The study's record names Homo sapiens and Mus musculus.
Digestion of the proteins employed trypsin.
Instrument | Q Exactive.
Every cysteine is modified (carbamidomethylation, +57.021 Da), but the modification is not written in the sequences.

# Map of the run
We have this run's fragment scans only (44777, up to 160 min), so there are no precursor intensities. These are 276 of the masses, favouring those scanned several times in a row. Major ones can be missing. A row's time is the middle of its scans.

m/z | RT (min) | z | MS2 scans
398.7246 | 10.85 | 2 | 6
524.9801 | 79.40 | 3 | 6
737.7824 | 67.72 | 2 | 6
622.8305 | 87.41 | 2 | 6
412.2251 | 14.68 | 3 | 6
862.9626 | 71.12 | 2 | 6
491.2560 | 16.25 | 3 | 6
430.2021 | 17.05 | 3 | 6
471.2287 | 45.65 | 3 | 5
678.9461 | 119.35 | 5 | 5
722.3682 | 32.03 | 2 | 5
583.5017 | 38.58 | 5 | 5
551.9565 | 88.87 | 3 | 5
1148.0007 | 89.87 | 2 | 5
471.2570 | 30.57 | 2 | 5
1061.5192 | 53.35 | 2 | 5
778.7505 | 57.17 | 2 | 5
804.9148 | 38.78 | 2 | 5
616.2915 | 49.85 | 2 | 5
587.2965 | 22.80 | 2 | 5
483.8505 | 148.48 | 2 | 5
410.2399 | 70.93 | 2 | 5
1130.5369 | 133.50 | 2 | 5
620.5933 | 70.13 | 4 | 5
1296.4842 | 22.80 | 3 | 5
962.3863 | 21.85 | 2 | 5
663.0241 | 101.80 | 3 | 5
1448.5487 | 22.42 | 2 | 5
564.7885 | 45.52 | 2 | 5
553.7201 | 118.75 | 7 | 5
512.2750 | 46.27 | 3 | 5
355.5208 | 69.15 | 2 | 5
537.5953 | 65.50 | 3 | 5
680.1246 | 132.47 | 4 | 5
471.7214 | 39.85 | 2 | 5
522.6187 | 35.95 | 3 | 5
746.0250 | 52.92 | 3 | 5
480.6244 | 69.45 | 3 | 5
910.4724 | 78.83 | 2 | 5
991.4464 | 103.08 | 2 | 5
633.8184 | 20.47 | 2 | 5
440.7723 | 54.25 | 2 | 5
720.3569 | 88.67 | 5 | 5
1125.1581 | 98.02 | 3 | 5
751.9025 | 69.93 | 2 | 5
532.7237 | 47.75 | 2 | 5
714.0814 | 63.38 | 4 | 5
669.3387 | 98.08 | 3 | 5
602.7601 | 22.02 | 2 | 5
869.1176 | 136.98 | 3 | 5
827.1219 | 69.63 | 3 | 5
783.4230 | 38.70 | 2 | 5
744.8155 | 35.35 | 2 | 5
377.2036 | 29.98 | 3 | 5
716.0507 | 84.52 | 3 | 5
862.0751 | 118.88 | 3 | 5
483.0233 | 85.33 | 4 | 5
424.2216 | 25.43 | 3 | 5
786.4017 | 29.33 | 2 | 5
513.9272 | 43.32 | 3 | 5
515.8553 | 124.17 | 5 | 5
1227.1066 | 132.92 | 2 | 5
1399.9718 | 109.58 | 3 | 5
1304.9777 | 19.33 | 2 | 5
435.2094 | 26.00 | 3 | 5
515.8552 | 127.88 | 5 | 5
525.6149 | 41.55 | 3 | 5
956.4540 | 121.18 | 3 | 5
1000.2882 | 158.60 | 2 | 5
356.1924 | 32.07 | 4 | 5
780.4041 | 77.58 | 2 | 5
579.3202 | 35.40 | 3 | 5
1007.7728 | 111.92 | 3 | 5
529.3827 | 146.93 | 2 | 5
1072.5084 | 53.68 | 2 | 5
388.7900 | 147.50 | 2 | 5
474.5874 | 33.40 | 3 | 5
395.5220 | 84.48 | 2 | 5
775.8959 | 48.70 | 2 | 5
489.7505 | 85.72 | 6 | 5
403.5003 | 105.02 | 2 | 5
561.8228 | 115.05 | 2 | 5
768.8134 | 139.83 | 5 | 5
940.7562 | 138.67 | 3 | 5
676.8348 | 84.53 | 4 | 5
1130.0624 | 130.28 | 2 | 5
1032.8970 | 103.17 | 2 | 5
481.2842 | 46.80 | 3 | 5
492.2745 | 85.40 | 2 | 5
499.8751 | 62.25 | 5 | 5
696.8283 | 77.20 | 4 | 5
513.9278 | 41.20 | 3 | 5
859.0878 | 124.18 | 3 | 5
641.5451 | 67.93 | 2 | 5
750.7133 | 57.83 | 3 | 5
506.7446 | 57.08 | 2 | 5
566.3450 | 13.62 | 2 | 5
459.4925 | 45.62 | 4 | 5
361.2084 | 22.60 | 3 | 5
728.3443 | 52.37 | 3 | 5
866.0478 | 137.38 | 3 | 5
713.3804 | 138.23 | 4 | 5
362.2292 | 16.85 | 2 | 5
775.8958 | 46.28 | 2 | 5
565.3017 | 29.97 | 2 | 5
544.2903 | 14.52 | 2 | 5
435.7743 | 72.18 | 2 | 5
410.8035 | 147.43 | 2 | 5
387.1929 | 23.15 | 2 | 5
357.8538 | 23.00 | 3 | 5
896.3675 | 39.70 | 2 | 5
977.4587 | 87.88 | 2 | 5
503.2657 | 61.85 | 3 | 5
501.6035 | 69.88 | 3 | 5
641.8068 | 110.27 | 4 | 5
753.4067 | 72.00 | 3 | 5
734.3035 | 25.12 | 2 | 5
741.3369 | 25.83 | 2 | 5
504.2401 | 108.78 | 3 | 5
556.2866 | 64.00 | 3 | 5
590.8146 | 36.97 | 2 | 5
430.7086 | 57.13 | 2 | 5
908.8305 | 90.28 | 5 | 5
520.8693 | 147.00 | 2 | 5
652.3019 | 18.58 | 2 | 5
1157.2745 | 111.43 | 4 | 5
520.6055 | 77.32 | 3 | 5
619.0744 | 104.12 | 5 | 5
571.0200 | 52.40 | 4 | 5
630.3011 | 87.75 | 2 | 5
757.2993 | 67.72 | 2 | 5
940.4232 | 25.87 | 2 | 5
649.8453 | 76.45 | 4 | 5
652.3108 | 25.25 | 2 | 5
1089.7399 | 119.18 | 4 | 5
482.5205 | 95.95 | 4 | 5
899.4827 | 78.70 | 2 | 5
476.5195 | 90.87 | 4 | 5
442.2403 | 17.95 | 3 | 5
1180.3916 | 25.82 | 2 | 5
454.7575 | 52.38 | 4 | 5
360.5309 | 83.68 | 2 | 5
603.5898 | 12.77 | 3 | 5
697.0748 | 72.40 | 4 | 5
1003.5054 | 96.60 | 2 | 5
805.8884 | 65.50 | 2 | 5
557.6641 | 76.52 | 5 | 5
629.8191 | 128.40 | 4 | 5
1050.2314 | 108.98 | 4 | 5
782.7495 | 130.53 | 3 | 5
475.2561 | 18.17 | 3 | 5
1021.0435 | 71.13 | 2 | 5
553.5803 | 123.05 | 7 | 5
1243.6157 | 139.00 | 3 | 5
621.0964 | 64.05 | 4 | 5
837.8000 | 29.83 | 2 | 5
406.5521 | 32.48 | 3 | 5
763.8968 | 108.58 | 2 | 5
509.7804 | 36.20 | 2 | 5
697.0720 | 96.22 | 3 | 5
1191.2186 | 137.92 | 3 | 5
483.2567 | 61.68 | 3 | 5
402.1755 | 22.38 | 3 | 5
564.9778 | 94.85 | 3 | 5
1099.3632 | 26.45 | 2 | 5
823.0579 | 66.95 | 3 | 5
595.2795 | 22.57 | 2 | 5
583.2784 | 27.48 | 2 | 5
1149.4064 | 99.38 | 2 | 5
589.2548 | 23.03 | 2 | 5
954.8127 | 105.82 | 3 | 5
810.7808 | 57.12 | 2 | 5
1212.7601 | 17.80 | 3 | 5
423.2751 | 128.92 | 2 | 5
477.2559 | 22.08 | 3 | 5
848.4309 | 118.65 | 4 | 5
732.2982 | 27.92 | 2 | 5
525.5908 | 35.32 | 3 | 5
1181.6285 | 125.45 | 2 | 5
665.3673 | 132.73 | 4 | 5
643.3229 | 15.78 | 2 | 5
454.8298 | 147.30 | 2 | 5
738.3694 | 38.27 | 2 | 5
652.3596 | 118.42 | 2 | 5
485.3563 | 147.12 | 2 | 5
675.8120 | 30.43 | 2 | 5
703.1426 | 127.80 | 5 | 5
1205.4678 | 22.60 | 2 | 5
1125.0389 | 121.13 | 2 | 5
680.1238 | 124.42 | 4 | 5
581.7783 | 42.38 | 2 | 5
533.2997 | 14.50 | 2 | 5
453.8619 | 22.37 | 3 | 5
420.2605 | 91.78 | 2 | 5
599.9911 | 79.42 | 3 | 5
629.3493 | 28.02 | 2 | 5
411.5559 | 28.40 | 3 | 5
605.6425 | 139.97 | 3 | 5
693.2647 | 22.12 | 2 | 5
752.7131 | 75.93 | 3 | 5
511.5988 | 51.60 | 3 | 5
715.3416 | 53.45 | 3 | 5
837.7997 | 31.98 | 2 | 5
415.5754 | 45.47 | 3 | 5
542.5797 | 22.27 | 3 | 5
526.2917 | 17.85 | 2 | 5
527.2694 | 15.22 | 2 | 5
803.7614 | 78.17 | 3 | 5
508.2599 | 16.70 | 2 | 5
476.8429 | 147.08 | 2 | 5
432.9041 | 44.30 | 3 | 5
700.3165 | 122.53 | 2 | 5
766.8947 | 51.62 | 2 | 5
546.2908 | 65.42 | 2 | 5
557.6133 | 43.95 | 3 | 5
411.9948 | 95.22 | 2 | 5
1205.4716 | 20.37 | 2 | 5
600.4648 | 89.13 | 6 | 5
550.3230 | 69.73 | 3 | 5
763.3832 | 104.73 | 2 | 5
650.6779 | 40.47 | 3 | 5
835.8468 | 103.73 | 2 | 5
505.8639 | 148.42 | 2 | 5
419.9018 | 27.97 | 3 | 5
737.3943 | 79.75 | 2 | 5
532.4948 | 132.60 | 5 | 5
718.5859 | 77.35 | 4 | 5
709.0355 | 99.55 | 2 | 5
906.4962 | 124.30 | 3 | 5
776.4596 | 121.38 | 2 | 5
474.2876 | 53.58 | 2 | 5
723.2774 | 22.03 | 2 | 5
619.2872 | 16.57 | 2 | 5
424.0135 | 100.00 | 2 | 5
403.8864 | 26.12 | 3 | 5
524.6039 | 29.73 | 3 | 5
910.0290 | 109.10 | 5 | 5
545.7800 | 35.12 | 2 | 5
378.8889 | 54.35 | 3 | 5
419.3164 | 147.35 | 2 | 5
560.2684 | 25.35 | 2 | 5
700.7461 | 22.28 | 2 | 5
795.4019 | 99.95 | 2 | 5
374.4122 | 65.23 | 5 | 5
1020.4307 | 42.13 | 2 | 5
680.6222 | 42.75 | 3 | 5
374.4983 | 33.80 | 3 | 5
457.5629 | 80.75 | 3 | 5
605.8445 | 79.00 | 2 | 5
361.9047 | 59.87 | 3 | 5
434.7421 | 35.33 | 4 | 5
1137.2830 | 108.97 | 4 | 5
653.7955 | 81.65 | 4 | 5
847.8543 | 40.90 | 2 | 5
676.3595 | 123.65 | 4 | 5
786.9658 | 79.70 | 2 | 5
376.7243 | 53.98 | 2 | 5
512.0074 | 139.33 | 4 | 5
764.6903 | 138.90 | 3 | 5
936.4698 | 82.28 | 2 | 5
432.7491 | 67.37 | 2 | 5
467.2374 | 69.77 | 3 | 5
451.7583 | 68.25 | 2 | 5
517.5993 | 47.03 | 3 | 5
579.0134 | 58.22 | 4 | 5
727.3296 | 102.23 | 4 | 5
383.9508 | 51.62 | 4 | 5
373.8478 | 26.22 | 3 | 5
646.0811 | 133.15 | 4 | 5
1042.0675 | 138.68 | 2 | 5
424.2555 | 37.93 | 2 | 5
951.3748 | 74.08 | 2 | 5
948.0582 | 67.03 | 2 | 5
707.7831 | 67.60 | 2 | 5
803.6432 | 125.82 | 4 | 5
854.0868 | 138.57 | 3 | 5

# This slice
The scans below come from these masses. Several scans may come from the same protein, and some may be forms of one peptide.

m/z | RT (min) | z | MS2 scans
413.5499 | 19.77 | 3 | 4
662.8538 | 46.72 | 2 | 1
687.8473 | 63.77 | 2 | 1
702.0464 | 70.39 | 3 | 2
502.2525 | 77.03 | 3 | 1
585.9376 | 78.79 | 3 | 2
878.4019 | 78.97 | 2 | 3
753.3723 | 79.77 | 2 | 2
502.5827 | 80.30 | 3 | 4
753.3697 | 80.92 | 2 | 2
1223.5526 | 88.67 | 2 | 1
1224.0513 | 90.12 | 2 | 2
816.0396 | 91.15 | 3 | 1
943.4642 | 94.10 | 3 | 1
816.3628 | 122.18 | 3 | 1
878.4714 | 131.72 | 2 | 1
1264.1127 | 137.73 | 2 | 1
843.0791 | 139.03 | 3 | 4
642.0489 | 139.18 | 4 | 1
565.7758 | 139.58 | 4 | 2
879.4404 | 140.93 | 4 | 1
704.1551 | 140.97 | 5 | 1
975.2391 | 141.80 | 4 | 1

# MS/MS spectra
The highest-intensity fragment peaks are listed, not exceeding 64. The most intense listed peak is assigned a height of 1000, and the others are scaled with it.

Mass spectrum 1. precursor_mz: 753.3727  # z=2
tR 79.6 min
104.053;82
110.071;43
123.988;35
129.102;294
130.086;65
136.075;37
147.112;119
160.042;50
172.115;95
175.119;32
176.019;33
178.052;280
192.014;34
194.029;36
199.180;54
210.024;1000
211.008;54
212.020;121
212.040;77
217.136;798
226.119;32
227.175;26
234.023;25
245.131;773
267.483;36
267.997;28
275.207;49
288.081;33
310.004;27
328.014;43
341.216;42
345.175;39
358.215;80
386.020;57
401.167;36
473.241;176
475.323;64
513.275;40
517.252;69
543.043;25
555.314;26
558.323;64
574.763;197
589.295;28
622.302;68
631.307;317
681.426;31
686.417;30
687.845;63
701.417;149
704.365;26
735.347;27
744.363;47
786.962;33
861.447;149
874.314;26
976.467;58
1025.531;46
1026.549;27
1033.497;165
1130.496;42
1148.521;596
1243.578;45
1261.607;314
Proposed sequence: MLLN[Deamidated]GDCPESLKK (0.99)
Protein: Clustered mitochondria protein homolog (CLUH, O75153, Homo sapiens)
Marked peaks: 104.053 (imm(M)), 129.102 (y1-H2O), 130.086 (y1-NH3), 147.112 (y1), 199.180 (int. LL-CO), 217.136 (a2), 227.175 (int. LL), 245.131 (b2), 275.207 (y2), 288.081 (int. N[Deamidated]GD), 358.215 (b3), 401.167 (int. LN[Deamidated]GD), 473.241 (b4), 475.323 (y4), 517.252 (y9²⁺), 555.314 (int. PESLK), 574.763 (y10²⁺), 622.302 (y11-H2O²⁺), 631.307 (y11²⁺), 687.845 (y12²⁺), 701.417 (y6), 744.363 (precursor-H2O²⁺), 861.447 (y7), 976.467 (y8), 1033.497 (y9), 1148.521 (y10), 1261.607 (y11)

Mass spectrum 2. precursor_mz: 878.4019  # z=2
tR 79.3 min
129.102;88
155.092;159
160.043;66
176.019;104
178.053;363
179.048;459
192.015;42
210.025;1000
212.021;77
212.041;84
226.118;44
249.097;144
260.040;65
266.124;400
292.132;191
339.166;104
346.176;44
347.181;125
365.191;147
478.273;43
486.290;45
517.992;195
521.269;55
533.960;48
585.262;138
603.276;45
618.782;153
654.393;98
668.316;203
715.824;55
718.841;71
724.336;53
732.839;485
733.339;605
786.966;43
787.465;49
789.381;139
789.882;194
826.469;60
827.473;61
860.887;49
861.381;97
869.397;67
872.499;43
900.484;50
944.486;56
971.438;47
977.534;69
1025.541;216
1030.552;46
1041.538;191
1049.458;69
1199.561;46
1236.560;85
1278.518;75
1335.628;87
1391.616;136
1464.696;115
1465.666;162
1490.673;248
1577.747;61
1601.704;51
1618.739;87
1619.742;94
Proposed sequence: HQVLNDRDEEVELC (0.99)
Protein: Clustered mitochondria protein homolog (CLUH, O75153, Homo sapiens)
Marked peaks: 179.048 (y1), 249.097 (b2-NH3), 266.124 (b2), 292.132 (y2), 347.181 (b3-H2O), 365.191 (b3), 478.273 (b4), 618.782 (b10²⁺), 668.316 (b11²⁺), 724.336 (b12-NH3²⁺), 732.839 (b12²⁺), 733.339 (b12²⁺ M+1), 789.381 (b13²⁺), 789.882 (b13²⁺ M+1), 869.397 (precursor-H2O²⁺), 1049.458 (y8), 1236.560 (b10), 1278.518 (y10), 1335.628 (b11), 1391.616 (y11), 1490.673 (y12), 1577.747 (b13), 1601.704 (y13-NH3), 1618.739 (y13), 1619.742 (y13 M+1)

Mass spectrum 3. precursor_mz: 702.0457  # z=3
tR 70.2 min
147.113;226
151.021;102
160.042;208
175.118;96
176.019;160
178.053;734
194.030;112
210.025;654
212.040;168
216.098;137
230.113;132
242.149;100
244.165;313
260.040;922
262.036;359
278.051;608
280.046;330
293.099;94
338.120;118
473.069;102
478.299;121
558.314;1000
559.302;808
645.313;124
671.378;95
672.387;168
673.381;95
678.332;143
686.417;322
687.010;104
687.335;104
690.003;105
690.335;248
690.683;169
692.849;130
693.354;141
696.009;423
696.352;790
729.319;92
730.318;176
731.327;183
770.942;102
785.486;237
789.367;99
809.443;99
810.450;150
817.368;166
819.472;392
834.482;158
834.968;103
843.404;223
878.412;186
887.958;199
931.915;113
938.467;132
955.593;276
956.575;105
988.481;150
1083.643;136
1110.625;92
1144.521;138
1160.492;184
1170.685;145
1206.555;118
Proposed sequence: VSKISLVDLAGSERADSTGAK (0.60)
Protein: Kinesin-like protein KIF1B (KIF1B, O60333, Homo sapiens) (or a close relative), if the peptide is right
Marked peaks: 147.113 (y1), 478.299 (b9²⁺), 955.593 (b9), 1083.643 (b11), 1170.685 (b12)

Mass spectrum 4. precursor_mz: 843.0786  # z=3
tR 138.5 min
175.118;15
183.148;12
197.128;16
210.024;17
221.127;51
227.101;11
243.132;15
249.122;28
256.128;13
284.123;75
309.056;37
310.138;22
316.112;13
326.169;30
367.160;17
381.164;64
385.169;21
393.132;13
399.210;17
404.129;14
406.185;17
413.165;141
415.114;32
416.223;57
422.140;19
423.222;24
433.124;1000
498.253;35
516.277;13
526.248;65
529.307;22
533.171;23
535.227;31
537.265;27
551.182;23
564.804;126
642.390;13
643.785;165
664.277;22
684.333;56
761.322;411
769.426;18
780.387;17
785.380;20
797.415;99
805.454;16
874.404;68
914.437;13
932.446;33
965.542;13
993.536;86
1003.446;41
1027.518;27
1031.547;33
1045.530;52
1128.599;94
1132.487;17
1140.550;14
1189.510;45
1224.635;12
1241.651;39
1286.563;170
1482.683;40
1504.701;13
Proposed sequence: TFPPDLNFLPVPGEELPEECAR (0.99)
Protein: Clustered mitochondria protein homolog (CLUH, O75153, Homo sapiens)
Marked peaks: 175.118 (y1), 221.127 (a2), 249.122 (b2), 284.123 (int. PGE), 310.138 (int. PPD), 316.112 (int. GEE), 326.169 (int. PDL), 381.164 (y6²⁺), 406.185 (y3), 413.165 (int. PGEE), 423.222 (int. PPDL), 526.248 (int. PGEEL), 535.227 (y4), 537.265 (int. PPDLN), 643.785 (y11²⁺), 684.333 (int. PPDLNF), 761.322 (y6), 785.380 (b7), 874.404 (y7), 914.437 (b8-H2O), 932.446 (b8), 1003.446 (y8), 1027.518 (b9-H2O), 1045.530 (b9), 1132.487 (y9), 1189.510 (y10), 1224.635 (b11-NH3), 1241.651 (b11), 1286.563 (y11), 1482.683 (y13)

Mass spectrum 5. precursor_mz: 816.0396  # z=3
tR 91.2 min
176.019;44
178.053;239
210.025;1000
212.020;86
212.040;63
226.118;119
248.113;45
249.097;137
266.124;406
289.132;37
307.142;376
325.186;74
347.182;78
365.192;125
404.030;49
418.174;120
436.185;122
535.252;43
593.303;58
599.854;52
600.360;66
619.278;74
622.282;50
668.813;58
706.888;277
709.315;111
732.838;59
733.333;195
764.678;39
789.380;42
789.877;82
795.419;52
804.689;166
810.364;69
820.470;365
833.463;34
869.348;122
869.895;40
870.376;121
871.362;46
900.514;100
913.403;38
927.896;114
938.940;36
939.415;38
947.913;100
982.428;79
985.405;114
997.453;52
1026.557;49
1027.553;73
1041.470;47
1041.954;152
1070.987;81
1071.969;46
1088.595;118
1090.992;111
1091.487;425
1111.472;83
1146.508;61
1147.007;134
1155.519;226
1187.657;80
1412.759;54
Relative to scan 2, this peptide measures about 690.31 Da heavier. Recurring here: scan 2's b2, b3, b12²⁺ and b13²⁺. Moved by the same mass: scan 2's y1 to 869.348 (y7 here), y2 to 982.428 (y8 here).
Proposed sequence: HQVLNDRDEEVELCSSVECK (0.99)
Protein: Clustered mitochondria protein homolog (CLUH, O75153, Homo sapiens)
Marked peaks: 248.113 (b2-H2O), 249.097 (b2-NH3), 266.124 (b2), 289.132 (y2-H2O), 307.142 (y2), 347.182 (b3-H2O), 365.192 (b3), 418.174 (y3-H2O), 436.185 (y3), 535.252 (y4), 622.282 (y5), 709.315 (y6), 732.838 (b12²⁺), 789.380 (b13²⁺), 810.364 (precursor-NH3³⁺), 869.348 (y7), 870.376 (y14²⁺), 927.896 (y15²⁺), 947.913 (b16-NH3²⁺), 982.428 (y8), 997.453 (b17-NH3²⁺), 1090.992 (y18²⁺), 1111.472 (y9), 1146.508 (y19-NH3²⁺), 1147.007 (y19-NH3²⁺ M+1)

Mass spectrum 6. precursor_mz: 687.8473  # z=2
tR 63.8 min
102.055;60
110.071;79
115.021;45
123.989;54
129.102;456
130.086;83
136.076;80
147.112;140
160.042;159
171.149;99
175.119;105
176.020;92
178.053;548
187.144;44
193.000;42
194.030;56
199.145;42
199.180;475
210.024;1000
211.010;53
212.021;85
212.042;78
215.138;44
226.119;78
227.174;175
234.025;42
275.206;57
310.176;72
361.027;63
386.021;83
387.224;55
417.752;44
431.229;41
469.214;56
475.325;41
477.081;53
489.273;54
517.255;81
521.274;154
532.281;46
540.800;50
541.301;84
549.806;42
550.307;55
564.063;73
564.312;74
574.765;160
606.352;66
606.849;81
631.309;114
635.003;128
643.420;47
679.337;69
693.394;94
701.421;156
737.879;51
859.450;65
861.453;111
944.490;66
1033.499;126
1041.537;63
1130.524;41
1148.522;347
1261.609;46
Against scan 1, this peptide measures about 131.05 Da lighter. The peaks in common include scan 1's y6, y7, y9, y9²⁺, y10, y10²⁺, y11 and y11²⁺.
Proposed sequence: LLN[Deamidated]GDCPESLKK (0.99)
Protein: Clustered mitochondria protein homolog (CLUH, O75153, Homo sapiens)
Marked peaks: 102.055 (imm(E)), 129.102 (y1-H2O), 130.086 (y1-NH3), 147.112 (y1), 199.180 (a2), 227.174 (b2), 275.206 (y2), 431.229 (y7²⁺), 475.325 (y4), 517.255 (y9²⁺), 574.765 (y10²⁺), 631.309 (y11²⁺), 679.337 (precursor-NH3²⁺), 701.421 (y6), 861.453 (y7), 1033.499 (y9), 1130.524 (y10-H2O), 1148.522 (y10), 1261.609 (y11)

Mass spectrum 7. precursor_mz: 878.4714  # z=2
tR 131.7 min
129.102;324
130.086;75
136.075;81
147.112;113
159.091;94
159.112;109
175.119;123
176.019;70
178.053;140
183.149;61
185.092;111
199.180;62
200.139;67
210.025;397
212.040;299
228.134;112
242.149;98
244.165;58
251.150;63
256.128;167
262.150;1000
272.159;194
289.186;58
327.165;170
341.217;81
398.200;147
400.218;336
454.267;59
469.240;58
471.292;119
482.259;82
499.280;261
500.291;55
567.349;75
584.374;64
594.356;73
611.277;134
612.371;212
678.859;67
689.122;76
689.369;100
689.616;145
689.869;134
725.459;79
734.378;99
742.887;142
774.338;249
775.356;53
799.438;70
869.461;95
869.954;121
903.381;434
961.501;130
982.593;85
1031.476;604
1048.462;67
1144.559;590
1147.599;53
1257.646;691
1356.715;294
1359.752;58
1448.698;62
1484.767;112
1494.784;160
Proposed sequence: TGIQVLLKEYSFDSR (0.99)
Protein: Clustered mitochondria protein homolog (CLUH, O75153, Homo sapiens)
Marked peaks: 136.075 (imm(Y)), 175.119 (y1), 200.139 (int. QV-CO), 228.134 (int. QV), 242.149 (int. IQ), 244.165 (a3), 262.150 (y2), 272.159 (b3), 341.217 (int. IQV), 400.218 (b4), 471.292 (a5), 482.259 (b5-NH3), 499.280 (b5), 584.374 (a6), 594.356 (b6-H2O), 611.277 (y5), 612.371 (b6), 678.859 (y11²⁺), 725.459 (b7), 734.378 (y12-NH3²⁺), 742.887 (y12²⁺), 774.338 (y6), 799.438 (y13²⁺), 869.461 (precursor-H2O²⁺), 869.954 (precursor-NH3²⁺), 903.381 (y7), 982.593 (b9), 1031.476 (y8), 1144.559 (y9), 1257.646 (y10), 1356.715 (y11), 1484.767 (y12), 1494.784 (b13)

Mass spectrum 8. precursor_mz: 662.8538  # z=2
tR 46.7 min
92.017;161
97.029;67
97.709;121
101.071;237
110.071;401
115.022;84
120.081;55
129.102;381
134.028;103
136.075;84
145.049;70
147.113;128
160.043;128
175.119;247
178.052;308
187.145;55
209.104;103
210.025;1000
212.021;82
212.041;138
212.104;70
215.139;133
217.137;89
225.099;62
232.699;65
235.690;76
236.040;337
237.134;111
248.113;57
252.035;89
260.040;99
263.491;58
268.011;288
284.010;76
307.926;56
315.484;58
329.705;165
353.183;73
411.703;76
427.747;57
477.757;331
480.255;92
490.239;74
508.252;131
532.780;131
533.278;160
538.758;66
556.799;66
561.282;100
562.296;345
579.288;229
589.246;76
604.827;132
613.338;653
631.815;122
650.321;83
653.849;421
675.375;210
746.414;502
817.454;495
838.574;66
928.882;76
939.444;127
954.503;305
Proposed sequence: ELQHAALGGTATR (0.99)
Protein: Secretory carrier-associated membrane protein 3 (SCAMP3, O14828, Homo sapiens)
Marked peaks: 101.071 (imm(Q)), 110.071 (imm(H)), 175.119 (y1), 215.139 (a2), 353.183 (b3-H2O), 477.757 (y10²⁺), 480.255 (a4), 490.239 (b4-H2O), 508.252 (b4), 532.780 (y11-H2O²⁺), 533.278 (y11-NH3²⁺), 561.282 (b5-H2O), 562.296 (y6), 579.288 (b5), 650.321 (b6), 653.849 (precursor-H2O²⁺), 675.375 (y7), 746.414 (y8), 817.454 (y9), 954.503 (y10)

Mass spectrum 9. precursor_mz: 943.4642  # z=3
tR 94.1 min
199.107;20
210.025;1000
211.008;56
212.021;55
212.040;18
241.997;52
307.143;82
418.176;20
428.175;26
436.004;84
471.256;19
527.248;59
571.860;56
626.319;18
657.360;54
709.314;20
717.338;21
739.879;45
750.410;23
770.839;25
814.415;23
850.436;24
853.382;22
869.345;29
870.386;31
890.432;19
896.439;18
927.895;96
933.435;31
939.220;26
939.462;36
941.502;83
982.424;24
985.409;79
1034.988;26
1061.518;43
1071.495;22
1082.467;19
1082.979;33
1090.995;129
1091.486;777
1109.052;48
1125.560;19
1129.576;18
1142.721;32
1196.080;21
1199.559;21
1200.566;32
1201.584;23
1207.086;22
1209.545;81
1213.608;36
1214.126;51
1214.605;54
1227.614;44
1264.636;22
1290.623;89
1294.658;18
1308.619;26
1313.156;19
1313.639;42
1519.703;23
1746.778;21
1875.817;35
Relative to scan 5, the neutral mass is about 382.27 Da heavier. Shared peaks include scan 5's y2, y6, y7, y8, y14²⁺, y15²⁺ and y18²⁺.
Proposed sequence: ILRHQVLNDRDEEVELCSSVECK (0.90)
Protein: Clustered mitochondria protein homolog (CLUH, O75153, Homo sapiens)
Marked peaks: 307.143 (y2), 418.176 (y3-H2O), 709.314 (y6), 850.436 (b14-H2O²⁺), 869.345 (y7), 870.386 (y14²⁺), 927.895 (y15²⁺), 982.424 (y8), 1082.467 (y18-NH3²⁺), 1090.995 (y18²⁺)

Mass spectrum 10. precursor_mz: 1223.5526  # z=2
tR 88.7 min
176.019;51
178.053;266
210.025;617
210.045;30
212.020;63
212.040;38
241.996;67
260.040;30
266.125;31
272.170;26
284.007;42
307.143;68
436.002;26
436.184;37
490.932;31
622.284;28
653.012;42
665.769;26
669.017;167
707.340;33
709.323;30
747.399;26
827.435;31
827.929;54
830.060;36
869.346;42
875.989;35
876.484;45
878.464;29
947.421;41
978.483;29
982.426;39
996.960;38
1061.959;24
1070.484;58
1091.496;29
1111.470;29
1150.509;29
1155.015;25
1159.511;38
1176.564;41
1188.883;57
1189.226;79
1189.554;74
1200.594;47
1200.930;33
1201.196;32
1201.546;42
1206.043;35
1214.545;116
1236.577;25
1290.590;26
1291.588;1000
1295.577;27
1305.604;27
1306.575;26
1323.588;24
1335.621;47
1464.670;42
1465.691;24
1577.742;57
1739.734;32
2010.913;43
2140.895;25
The same neutral mass as scan 5, in a different charge state, but 2 min earlier. The peaks in common include that scan's b2, y2, y3, y5, y6, y7, y8 and y9.
Proposed sequence: HQVLNDRDEEVELCSSVECK (0.99)
Protein: Clustered mitochondria protein homolog (CLUH, O75153, Homo sapiens)
Marked peaks: 266.125 (b2), 307.143 (y2), 436.184 (y3), 622.284 (y5), 707.340 (b6), 709.323 (y6), 869.346 (y7), 947.421 (b16-H2O²⁺), 978.483 (b8), 982.426 (y8), 996.960 (b17-H2O²⁺), 1061.959 (b18-NH3²⁺), 1070.484 (b18²⁺), 1111.470 (y9), 1150.509 (b19²⁺), 1155.015 (y19²⁺), 1214.545 (precursor-H2O²⁺), 1236.577 (b10), 1335.621 (b11), 1464.670 (b12), 1577.742 (b13), 1739.734 (y14), 2010.913 (b17)

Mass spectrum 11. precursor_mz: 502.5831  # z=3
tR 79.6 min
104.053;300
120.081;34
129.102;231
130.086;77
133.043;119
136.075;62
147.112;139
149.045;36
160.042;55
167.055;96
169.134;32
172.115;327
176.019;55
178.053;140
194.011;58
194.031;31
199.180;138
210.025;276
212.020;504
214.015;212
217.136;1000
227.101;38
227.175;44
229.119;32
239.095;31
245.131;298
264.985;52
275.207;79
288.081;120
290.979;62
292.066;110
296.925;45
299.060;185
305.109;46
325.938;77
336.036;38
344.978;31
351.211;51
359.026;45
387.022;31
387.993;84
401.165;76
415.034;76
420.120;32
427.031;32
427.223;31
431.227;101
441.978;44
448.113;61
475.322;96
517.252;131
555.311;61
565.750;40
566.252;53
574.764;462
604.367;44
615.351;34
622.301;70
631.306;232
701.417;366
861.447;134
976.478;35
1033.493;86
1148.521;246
The same neutral mass as scan 1, at another charge and at about the same time. The peaks in common include that scan's y6, y7, y8, y9, y9²⁺, y10, y10²⁺ and y11²⁺.
Proposed sequence: MLLN[Deamidated]GDCPESLKK (0.99)
Protein: Clustered mitochondria protein homolog (CLUH, O75153, Homo sapiens)
Marked peaks: 104.053 (imm(M)), 129.102 (y1-H2O), 130.086 (y1-NH3), 133.043 (imm(C(cam))), 147.112 (y1), 199.180 (int. LL-CO), 217.136 (a2), 227.101 (int. PE), 227.175 (int. LL), 229.119 (int. LN[Deamidated]), 245.131 (b2), 275.207 (y2), 288.081 (int. N[Deamidated]GD), 351.211 (y6²⁺), 401.165 (int. LN[Deamidated]GD), 431.227 (y7²⁺), 448.113 (int. N[Deamidated]GDC), 475.322 (y4), 517.252 (y9²⁺), 555.311 (int. PESLK), 566.252 (y10-NH3²⁺), 574.764 (y10²⁺), 604.367 (y5), 622.301 (y11-H2O²⁺), 631.306 (y11²⁺), 701.417 (y6), 861.447 (y7), 976.478 (y8), 1033.493 (y9), 1148.521 (y10)

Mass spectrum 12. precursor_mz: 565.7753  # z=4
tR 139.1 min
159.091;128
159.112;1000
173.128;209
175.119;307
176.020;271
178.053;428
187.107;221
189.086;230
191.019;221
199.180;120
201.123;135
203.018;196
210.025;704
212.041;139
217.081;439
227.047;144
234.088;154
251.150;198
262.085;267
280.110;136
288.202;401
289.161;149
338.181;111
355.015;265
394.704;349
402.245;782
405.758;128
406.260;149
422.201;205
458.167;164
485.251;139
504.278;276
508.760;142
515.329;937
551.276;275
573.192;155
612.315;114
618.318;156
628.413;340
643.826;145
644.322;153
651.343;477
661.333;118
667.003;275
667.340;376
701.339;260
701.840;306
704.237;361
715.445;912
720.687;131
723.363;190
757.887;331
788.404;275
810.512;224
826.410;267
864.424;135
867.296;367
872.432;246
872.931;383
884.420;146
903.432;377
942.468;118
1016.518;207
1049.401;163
Proposed sequence: TCFSLHLDGNVLDHFSELR (0.99)
Protein: Clustered mitochondria protein homolog (CLUH, O75153, Homo sapiens)
Marked peaks: 175.119 (y1), 234.088 (a2), 262.085 (b2), 288.202 (y2), 338.181 (int. SLH), 394.704 (y6²⁺), 485.251 (int. FSLH), 504.278 (y4), 508.760 (y8²⁺), 551.276 (y14³⁺), 643.826 (y11²⁺), 651.343 (y5), 667.003 (y17³⁺), 667.340 (y17³⁺ M+1), 701.339 (y12²⁺), 701.840 (y12²⁺ M+1), 757.887 (y13²⁺), 788.404 (y6), 826.410 (y14²⁺), 903.432 (y7), 1016.518 (y8)

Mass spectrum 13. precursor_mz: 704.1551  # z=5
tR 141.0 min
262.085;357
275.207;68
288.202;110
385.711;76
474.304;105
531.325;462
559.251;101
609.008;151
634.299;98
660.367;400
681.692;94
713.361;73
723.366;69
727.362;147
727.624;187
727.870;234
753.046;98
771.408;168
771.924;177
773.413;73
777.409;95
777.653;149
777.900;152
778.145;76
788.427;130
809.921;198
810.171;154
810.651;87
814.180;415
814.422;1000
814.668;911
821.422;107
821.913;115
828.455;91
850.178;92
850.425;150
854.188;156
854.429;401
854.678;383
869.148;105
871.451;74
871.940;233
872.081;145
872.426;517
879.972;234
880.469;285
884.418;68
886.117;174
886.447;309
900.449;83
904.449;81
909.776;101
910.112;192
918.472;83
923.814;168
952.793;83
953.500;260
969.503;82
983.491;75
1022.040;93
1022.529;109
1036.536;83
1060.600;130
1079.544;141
Proposed sequence: TCFSLHLDGNVLDHFSELRSVEGLQEGSVLR as its M+2 isotope (0.95)
Protein: Clustered mitochondria protein homolog (CLUH, O75153, Homo sapiens)
Marked peaks: 262.085 (b2), 288.202 (y2), 385.711 (y7-H2O²⁺), 474.304 (y4), 531.325 (y5), 660.367 (y6), 681.692 (y18³⁺), 771.408 (y7-NH3), 771.924 (y14²⁺), 788.427 (y7), 871.451 (y16-NH3²⁺), 872.081 (b23³⁺), 879.972 (y16²⁺), 880.469 (y16²⁺ M+1), 886.117 (y24³⁺), 886.447 (y24³⁺ M+1), 909.776 (b24³⁺), 910.112 (b24³⁺ M+1), 923.814 (y25³⁺), 953.500 (y17²⁺), 969.503 (y26³⁺), 1022.040 (y18²⁺), 1079.544 (y19²⁺)

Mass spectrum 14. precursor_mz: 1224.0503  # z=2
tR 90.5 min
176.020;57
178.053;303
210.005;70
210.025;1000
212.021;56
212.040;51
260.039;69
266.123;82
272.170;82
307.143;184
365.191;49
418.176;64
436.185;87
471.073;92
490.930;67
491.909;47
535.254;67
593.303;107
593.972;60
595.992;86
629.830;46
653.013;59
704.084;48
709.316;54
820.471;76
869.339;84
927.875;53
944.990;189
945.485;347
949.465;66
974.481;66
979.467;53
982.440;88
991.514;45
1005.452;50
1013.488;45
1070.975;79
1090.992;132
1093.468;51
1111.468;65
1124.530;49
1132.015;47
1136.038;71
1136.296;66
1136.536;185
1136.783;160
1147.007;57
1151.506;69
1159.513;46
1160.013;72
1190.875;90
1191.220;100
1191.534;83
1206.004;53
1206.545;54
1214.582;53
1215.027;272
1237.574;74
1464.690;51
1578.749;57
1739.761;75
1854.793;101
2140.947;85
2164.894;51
Relative to scan 5, this peptide measures about 0.99 Da heavier. Recurring here: that scan's b3, y2, y3, y4, y6, y7, y8 and y9.
Proposed sequence: HQVLN[Deamidated]DRDEEVELCSSVECK (0.98)
Protein: Clustered mitochondria protein homolog (CLUH, O75153, Homo sapiens)
Marked peaks: 266.123 (b2), 307.143 (y2), 365.191 (b3), 418.176 (y3-H2O), 436.185 (y3), 535.254 (y4), 593.303 (b5), 709.316 (y6), 869.339 (y7), 979.467 (b8), 982.440 (y8), 1070.975 (b18²⁺), 1093.468 (y9-H2O), 1111.468 (y9), 1147.007 (y19-NH3²⁺), 1215.027 (precursor-H2O²⁺), 1578.749 (b13), 1739.761 (y14), 1854.793 (y15), 2140.947 (b18)

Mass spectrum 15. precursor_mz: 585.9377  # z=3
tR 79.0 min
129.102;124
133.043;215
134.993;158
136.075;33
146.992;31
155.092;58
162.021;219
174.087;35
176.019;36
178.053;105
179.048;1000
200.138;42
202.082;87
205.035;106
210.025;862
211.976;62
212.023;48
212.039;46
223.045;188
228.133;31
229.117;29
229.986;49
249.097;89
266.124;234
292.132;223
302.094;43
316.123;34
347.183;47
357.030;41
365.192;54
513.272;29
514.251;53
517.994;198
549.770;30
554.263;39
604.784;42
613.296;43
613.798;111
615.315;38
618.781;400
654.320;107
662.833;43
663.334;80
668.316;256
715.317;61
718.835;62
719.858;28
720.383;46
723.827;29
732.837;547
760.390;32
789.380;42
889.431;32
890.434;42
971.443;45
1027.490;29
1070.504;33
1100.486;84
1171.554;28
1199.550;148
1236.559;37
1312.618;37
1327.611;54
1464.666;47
Same neutral mass as scan 2, in a different charge state and at about the same time. The peaks in common include that scan's b3, b10, b10²⁺, b11²⁺, b12²⁺, b13²⁺, y1 and y2.
Proposed sequence: HQVLNDRDEEVELC (0.99)
Protein: Clustered mitochondria protein homolog (CLUH, O75153, Homo sapiens)
Marked peaks: 133.043 (imm(C(cam))), 179.048 (y1), 200.138 (int. QV-CO), 228.133 (int. QV), 229.117 (int. EV), 249.097 (b2-NH3), 266.124 (b2), 292.132 (y2), 347.183 (b3-H2O), 365.192 (b3), 554.263 (b9²⁺), 618.781 (b10²⁺), 668.316 (b11²⁺), 723.827 (b12-H2O²⁺), 732.837 (b12²⁺), 789.380 (b13²⁺), 1236.559 (b10), 1464.666 (b12)

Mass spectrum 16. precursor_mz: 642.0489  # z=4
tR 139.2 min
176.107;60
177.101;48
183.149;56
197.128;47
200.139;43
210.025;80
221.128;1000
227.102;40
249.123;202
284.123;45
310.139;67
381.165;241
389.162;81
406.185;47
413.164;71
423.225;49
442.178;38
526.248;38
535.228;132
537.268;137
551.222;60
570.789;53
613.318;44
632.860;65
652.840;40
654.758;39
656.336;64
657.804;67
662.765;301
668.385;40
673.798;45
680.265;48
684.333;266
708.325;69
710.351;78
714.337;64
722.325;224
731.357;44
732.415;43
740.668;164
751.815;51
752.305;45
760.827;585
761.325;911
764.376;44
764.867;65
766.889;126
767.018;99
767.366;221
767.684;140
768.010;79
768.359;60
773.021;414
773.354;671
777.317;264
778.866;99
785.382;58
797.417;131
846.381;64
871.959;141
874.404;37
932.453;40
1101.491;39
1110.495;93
Proposed sequence: TFPPDLNFLPVPGEELPEECAR with a potassium ion in place of a proton (+37.956 Da); the site is not settled (0.40)
Protein: Clustered mitochondria protein homolog (CLUH, O75153, Homo sapiens), if the peptide is right
Marked peaks: 197.128 (int. PV), 221.128 (a2), 227.102 (int. PE), 249.123 (b2), 310.139 (int. PPD), 381.165 (y6²⁺), 389.162 (y3-NH3), 406.185 (y3), 423.225 (int. PPDL), 535.228 (y4), 537.268 (int. PPDLN), 662.765 (y11²⁺), 684.333 (int. PPDLNF), 751.815 (y13-H2O²⁺), 752.305 (y13-NH3²⁺), 760.827 (y13²⁺), 761.325 (y6), 767.366 (b7-H2O), 768.359 (b7-NH3), 785.382 (b7), 874.404 (y7), 932.453 (b8), 1101.491 (y19-H2O²⁺), 1110.495 (y19²⁺)

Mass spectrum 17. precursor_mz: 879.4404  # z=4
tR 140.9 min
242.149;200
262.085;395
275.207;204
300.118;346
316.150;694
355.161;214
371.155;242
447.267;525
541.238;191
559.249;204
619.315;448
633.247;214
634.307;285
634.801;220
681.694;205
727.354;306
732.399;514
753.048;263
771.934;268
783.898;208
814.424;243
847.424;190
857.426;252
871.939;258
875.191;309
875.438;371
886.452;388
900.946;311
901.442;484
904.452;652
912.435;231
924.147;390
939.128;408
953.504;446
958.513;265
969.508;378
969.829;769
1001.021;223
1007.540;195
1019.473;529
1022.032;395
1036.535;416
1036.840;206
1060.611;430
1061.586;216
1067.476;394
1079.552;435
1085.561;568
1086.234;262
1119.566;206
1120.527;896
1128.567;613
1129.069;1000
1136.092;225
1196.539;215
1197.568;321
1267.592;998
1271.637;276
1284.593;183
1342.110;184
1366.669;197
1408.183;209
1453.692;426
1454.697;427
Relative to scan 12, the neutral mass is about 1254.66 Da heavier. Shared peaks include that scan's b2. Moved by the same mass, divided by the ion's charge: that scan's y6²⁺ to 1022.032 (y18²⁺ here), y8²⁺ to 1136.092 (y20²⁺ here), y14³⁺ to 969.508 (y26³⁺ here).
Proposed sequence: TCFSLHLDGNVLDHFSELRSVEGLQEGSVLR (0.90)
Protein: Clustered mitochondria protein homolog (CLUH, O75153, Homo sapiens)
Marked peaks: 262.085 (b2), 681.694 (y18³⁺), 771.934 (y14²⁺), 875.191 (precursor-NH3⁴⁺), 875.438 (precursor-NH3⁴⁺ M+1), 953.504 (y17²⁺), 958.513 (y9), 969.508 (y26³⁺), 1022.032 (y18²⁺), 1079.552 (y19²⁺), 1136.092 (y20²⁺), 1454.697 (b13-H2O)

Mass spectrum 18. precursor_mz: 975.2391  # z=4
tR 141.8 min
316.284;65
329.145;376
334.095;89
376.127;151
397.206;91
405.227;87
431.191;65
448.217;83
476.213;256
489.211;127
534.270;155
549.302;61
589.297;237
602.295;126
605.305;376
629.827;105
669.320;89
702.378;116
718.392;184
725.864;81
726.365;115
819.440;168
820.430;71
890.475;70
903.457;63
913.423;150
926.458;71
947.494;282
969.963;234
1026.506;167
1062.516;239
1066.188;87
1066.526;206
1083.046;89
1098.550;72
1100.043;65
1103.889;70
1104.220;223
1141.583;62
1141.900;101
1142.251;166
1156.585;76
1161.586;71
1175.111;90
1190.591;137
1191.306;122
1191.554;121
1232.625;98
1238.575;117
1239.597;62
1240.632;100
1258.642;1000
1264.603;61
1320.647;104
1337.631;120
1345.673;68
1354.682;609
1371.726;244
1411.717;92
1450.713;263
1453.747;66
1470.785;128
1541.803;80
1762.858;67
Proposed sequence: DAAAFLLSCQIPGLVKDCMEHAVLPVDGATLAEVMR (0.90)
Protein: Clustered mitochondria protein homolog (CLUH, O75153, Homo sapiens)
Marked peaks: 329.145 (b4), 376.127 (int. SCQ), 405.227 (y3), 448.217 (a5), 476.213 (b5), 489.211 (int. LSCQ), 534.270 (y4), 589.297 (b6), 605.305 (y5), 629.827 (y12²⁺), 702.378 (b7), 718.392 (y6), 819.440 (y7), 890.475 (y8), 903.457 (y25³⁺), 947.494 (y9), 1062.516 (y10), 1066.188 (y29³⁺), 1066.526 (y29³⁺ M+1), 1098.550 (b31³⁺), 1103.889 (y30³⁺), 1104.220 (y30³⁺ M+1), 1141.583 (y31³⁺), 1161.586 (y11), 1190.591 (b11), 1240.632 (y12-H2O), 1258.642 (y12), 1320.647 (b24²⁺), 1345.673 (y25-H2O²⁺), 1354.682 (y25²⁺), 1371.726 (y13), 1470.785 (y14)

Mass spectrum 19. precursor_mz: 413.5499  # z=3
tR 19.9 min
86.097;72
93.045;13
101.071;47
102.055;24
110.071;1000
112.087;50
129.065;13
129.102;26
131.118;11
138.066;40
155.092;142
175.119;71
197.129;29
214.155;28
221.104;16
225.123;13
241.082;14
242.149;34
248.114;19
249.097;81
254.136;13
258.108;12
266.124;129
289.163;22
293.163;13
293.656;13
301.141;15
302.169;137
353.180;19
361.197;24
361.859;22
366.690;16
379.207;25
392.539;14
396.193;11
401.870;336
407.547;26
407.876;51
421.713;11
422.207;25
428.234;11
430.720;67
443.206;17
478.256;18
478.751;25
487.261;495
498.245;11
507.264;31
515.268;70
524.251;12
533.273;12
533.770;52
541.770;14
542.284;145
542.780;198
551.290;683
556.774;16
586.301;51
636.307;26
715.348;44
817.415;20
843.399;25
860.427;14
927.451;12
Proposed sequence: HQLQEASRNR (0.99)
Protein: Clustered mitochondria protein homolog (CLUH, O75153, Homo sapiens)
Marked peaks: 86.097 (imm(L/I)), 101.071 (imm(Q)), 102.055 (imm(E)), 110.071 (imm(H)), 112.087 (imm(R-NH3)), 175.119 (y1), 214.155 (int. QL-CO), 242.149 (int. QL), 248.114 (b2-H2O), 249.097 (b2-NH3), 254.136 (b4²⁺), 258.108 (int. QE), 266.124 (b2), 289.163 (y2), 293.163 (y5-H2O²⁺), 293.656 (y5-NH3²⁺), 302.169 (y5²⁺), 361.197 (b3-H2O), 366.690 (y6²⁺), 379.207 (b3), 407.547 (precursor-H2O³⁺), 407.876 (precursor-NH3³⁺), 421.713 (y7-H2O²⁺), 422.207 (y7-NH3²⁺), 428.234 (y3-NH3), 430.720 (y7²⁺), 478.256 (y8-H2O²⁺), 478.751 (y8-NH3²⁺), 487.261 (y8²⁺), 507.264 (b4), 515.268 (y4-NH3), 524.251 (b9-NH3²⁺), 542.284 (y9-H2O²⁺), 542.780 (y9-NH3²⁺), 551.290 (y9²⁺), 586.301 (y5-NH3), 636.307 (b5), 715.348 (y6-NH3), 843.399 (y7-NH3), 860.427 (y7)

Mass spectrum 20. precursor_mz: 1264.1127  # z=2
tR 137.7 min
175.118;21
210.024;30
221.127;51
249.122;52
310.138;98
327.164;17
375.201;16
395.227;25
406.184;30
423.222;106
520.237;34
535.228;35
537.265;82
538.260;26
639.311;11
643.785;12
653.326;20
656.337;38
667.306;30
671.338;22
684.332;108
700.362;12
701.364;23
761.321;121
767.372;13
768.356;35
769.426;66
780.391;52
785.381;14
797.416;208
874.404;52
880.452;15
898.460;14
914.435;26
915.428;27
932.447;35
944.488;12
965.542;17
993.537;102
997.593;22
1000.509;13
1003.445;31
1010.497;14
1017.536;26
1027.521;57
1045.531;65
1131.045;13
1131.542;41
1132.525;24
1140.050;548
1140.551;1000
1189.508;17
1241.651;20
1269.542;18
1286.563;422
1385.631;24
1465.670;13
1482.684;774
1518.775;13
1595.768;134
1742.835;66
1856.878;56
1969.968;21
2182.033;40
Same neutral mass as scan 4, at another charge. Shared peaks include scan 4's y4, y6, y7, y8, y10, y11, y11²⁺ and y13.
Proposed sequence: TFPPDLNFLPVPGEELPEECAR (0.99)
Protein: Clustered mitochondria protein homolog (CLUH, O75153, Homo sapiens)
Marked peaks: 175.118 (y1), 221.127 (a2), 249.122 (b2), 310.138 (int. PPD), 375.201 (int. LNF), 406.184 (y3), 423.222 (int. PPDL), 535.228 (y4), 537.265 (int. PPDLN), 643.785 (y11²⁺), 653.326 (b6-H2O), 671.338 (b6), 684.332 (int. PPDLNF), 700.362 (int. PDLNFL), 761.321 (y6), 767.372 (b7-H2O), 768.356 (b7-NH3), 785.381 (b7), 874.404 (y7), 914.435 (b8-H2O), 915.428 (b8-NH3), 932.447 (b8), 1003.445 (y8), 1017.536 (a9), 1027.521 (b9-H2O), 1045.531 (b9), 1131.045 (y20-H2O²⁺), 1131.542 (y20-NH3²⁺), 1140.050 (y20²⁺), 1140.551 (y20²⁺ M+1), 1189.508 (y10), 1241.651 (b11), 1269.542 (y11-NH3), 1286.563 (y11), 1385.631 (y12), 1482.684 (y13), 1595.768 (y14), 1742.835 (y15), 1856.878 (y16), 1969.968 (y17), 2182.033 (y19)

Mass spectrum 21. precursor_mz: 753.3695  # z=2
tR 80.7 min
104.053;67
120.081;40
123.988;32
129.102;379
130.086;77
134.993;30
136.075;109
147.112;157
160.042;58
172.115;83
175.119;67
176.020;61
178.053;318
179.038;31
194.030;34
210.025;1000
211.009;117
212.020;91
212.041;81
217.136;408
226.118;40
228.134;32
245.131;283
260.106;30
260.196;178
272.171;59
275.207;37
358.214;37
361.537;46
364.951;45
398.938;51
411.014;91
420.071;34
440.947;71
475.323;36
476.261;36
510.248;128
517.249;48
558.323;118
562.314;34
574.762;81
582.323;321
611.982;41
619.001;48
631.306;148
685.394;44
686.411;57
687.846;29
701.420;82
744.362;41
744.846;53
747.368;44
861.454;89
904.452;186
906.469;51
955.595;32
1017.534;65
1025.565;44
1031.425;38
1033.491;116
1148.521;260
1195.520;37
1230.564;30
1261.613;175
Same neutral mass as scan 11, in a different charge state. The peaks in common include that scan's y4, y6, y7, y9, y9²⁺, y10, y10²⁺ and y11²⁺.
Proposed sequence: MLLN[Deamidated]GDCPESLKK (0.99)
Protein: Clustered mitochondria protein homolog (CLUH, O75153, Homo sapiens)
Marked peaks: 104.053 (imm(M)), 129.102 (y1-H2O), 130.086 (y1-NH3), 147.112 (y1), 217.136 (a2), 245.131 (b2), 275.207 (y2), 358.214 (b3), 475.323 (y4), 517.249 (y9²⁺), 574.762 (y10²⁺), 631.306 (y11²⁺), 687.846 (y12²⁺), 701.420 (y6), 744.362 (precursor-H2O²⁺), 744.846 (precursor-NH3²⁺), 861.454 (y7), 1031.425 (b9), 1033.491 (y9), 1148.521 (y10), 1261.613 (y11)

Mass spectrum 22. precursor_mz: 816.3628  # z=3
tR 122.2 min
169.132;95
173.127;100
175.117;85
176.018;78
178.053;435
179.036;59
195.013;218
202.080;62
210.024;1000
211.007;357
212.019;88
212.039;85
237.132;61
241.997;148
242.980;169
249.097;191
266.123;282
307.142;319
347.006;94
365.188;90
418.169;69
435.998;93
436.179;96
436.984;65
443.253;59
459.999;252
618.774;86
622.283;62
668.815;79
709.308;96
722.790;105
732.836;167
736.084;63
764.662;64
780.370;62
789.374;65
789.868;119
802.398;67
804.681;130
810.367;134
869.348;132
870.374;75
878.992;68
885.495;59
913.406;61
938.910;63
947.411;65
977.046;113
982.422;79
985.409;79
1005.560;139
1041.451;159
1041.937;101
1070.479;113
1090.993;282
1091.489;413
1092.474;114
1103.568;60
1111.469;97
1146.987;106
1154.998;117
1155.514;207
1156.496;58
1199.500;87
Proposed sequence: HQVLNDRDEEVELCSSVECK as its M+1 isotope (0.75); else HQVLN[Deamidated]DRDEEVELCSSVECK (0.15)
Protein: Clustered mitochondria protein homolog (CLUH, O75153, Homo sapiens)
Marked peaks (first sequence): 249.097 (b2-NH3), 266.123 (b2), 307.142 (y2), 365.188 (b3), 418.169 (y3-H2O), 436.179 (y3), 618.774 (b10²⁺), 622.283 (y5), 709.308 (y6), 732.836 (b12²⁺), 780.370 (b13-H2O²⁺), 789.374 (b13²⁺), 810.367 (precursor-NH3³⁺), 869.348 (y7), 870.374 (y14²⁺), 947.411 (b16-H2O²⁺), 982.422 (y8), 1041.451 (y17²⁺), 1070.479 (b18²⁺), 1090.993 (y18²⁺), 1091.489 (y18²⁺ M+1), 1111.469 (y9), 1154.998 (y19²⁺)

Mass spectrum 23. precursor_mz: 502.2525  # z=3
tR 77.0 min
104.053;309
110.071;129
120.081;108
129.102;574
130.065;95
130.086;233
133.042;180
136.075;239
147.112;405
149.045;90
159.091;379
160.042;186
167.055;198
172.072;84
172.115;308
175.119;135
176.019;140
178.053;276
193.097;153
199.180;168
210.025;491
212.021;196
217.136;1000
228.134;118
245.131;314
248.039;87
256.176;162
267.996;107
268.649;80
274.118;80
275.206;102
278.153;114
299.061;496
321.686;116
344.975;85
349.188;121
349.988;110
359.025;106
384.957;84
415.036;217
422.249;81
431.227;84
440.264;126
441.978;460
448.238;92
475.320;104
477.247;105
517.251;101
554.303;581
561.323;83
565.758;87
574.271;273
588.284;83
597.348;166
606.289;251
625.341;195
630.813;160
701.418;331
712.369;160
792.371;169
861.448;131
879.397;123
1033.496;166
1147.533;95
Against scan 21, this peptide measures about 0.99 Da lighter. The peaks in common include scan 21's b2, y1, y2, y4, y6, y7, y9 and y9²⁺. Shifted by that mass, divided by the ion's charge: scan 21's y10 to 1147.533, y10²⁺ to 574.271, y11²⁺ to 630.813.
Proposed sequence: MLLNGDCPESLKK (0.90)
Protein: Clustered mitochondria protein homolog (CLUH, O75153, Homo sapiens)
Marked peaks: 104.053 (imm(M)), 129.102 (y1-H2O), 130.086 (y1-NH3), 133.042 (imm(C(cam))), 147.112 (y1), 217.136 (a2), 245.131 (b2), 275.206 (y2), 431.227 (y7²⁺), 475.320 (y4), 517.251 (y9²⁺), 565.758 (y10-NH3²⁺), 574.271 (y10²⁺), 630.813 (y11²⁺), 701.418 (y6), 861.448 (y7), 1033.496 (y9), 1147.533 (y10)

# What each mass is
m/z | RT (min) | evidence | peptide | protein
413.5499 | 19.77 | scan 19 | HQLQEASRNR | CLUH
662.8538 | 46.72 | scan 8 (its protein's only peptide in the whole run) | ELQHAALGGTATR | SCAMP3 (rests on one peptide)
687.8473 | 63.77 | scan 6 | LLN[Deamidated]GDCPESLKK | CLUH
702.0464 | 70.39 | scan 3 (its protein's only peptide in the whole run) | VSKISLVDLAGSERADSTGAK (uncertain) | KIF1B (or a close relative), if the peptide is right (rests on one peptide)
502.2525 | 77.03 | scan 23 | MLLNGDCPESLKK | CLUH
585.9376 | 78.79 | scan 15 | HQVLNDRDEEVELC | CLUH
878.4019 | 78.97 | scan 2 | HQVLNDRDEEVELC | CLUH
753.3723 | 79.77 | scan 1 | MLLN[Deamidated]GDCPESLKK | CLUH
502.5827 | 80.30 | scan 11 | MLLN[Deamidated]GDCPESLKK | CLUH
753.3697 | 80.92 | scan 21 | MLLN[Deamidated]GDCPESLKK | CLUH
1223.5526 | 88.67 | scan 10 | HQVLNDRDEEVELCSSVECK | CLUH
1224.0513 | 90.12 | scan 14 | HQVLN[Deamidated]DRDEEVELCSSVECK | CLUH
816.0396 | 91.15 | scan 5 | HQVLNDRDEEVELCSSVECK | CLUH
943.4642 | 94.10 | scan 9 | ILRHQVLNDRDEEVELCSSVECK | CLUH
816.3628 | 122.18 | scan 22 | HQVLNDRDEEVELCSSVECK as its M+1 isotope (uncertain) | CLUH
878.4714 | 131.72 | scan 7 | TGIQVLLKEYSFDSR | CLUH
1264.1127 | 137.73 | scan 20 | TFPPDLNFLPVPGEELPEECAR | CLUH
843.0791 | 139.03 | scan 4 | TFPPDLNFLPVPGEELPEECAR | CLUH
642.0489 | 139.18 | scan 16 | TFPPDLNFLPVPGEELPEECAR plus a potassium ion in place of a proton (+37.956 Da), site not determined (only a guess) | CLUH, if the peptide is right
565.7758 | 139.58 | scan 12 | TCFSLHLDGNVLDHFSELR | CLUH
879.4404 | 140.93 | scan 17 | TCFSLHLDGNVLDHFSELRSVEGLQEGSVLR | CLUH
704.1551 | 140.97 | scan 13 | TCFSLHLDGNVLDHFSELRSVEGLQEGSVLR as its M+2 isotope | CLUH
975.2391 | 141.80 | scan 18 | DAAAFLLSCQIPGLVKDCMEHAVLPVDGATLAEVMR | CLUH

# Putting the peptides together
- Scans 1, 2, 4, 5, 6, 7, 9, 10, 11, 12, 13, 14, 15, 17, 18, 19, 20, 21, 22 and 23: 11 peptides of Clustered mitochondria protein homolog (CLUH, O75153, Homo sapiens). These scans cover residues 1-13, 87-117, 530-552, 569-590, 745-780, 937-951 and 1264-1273 of its 1309 residues. Scan 16 may belong here too.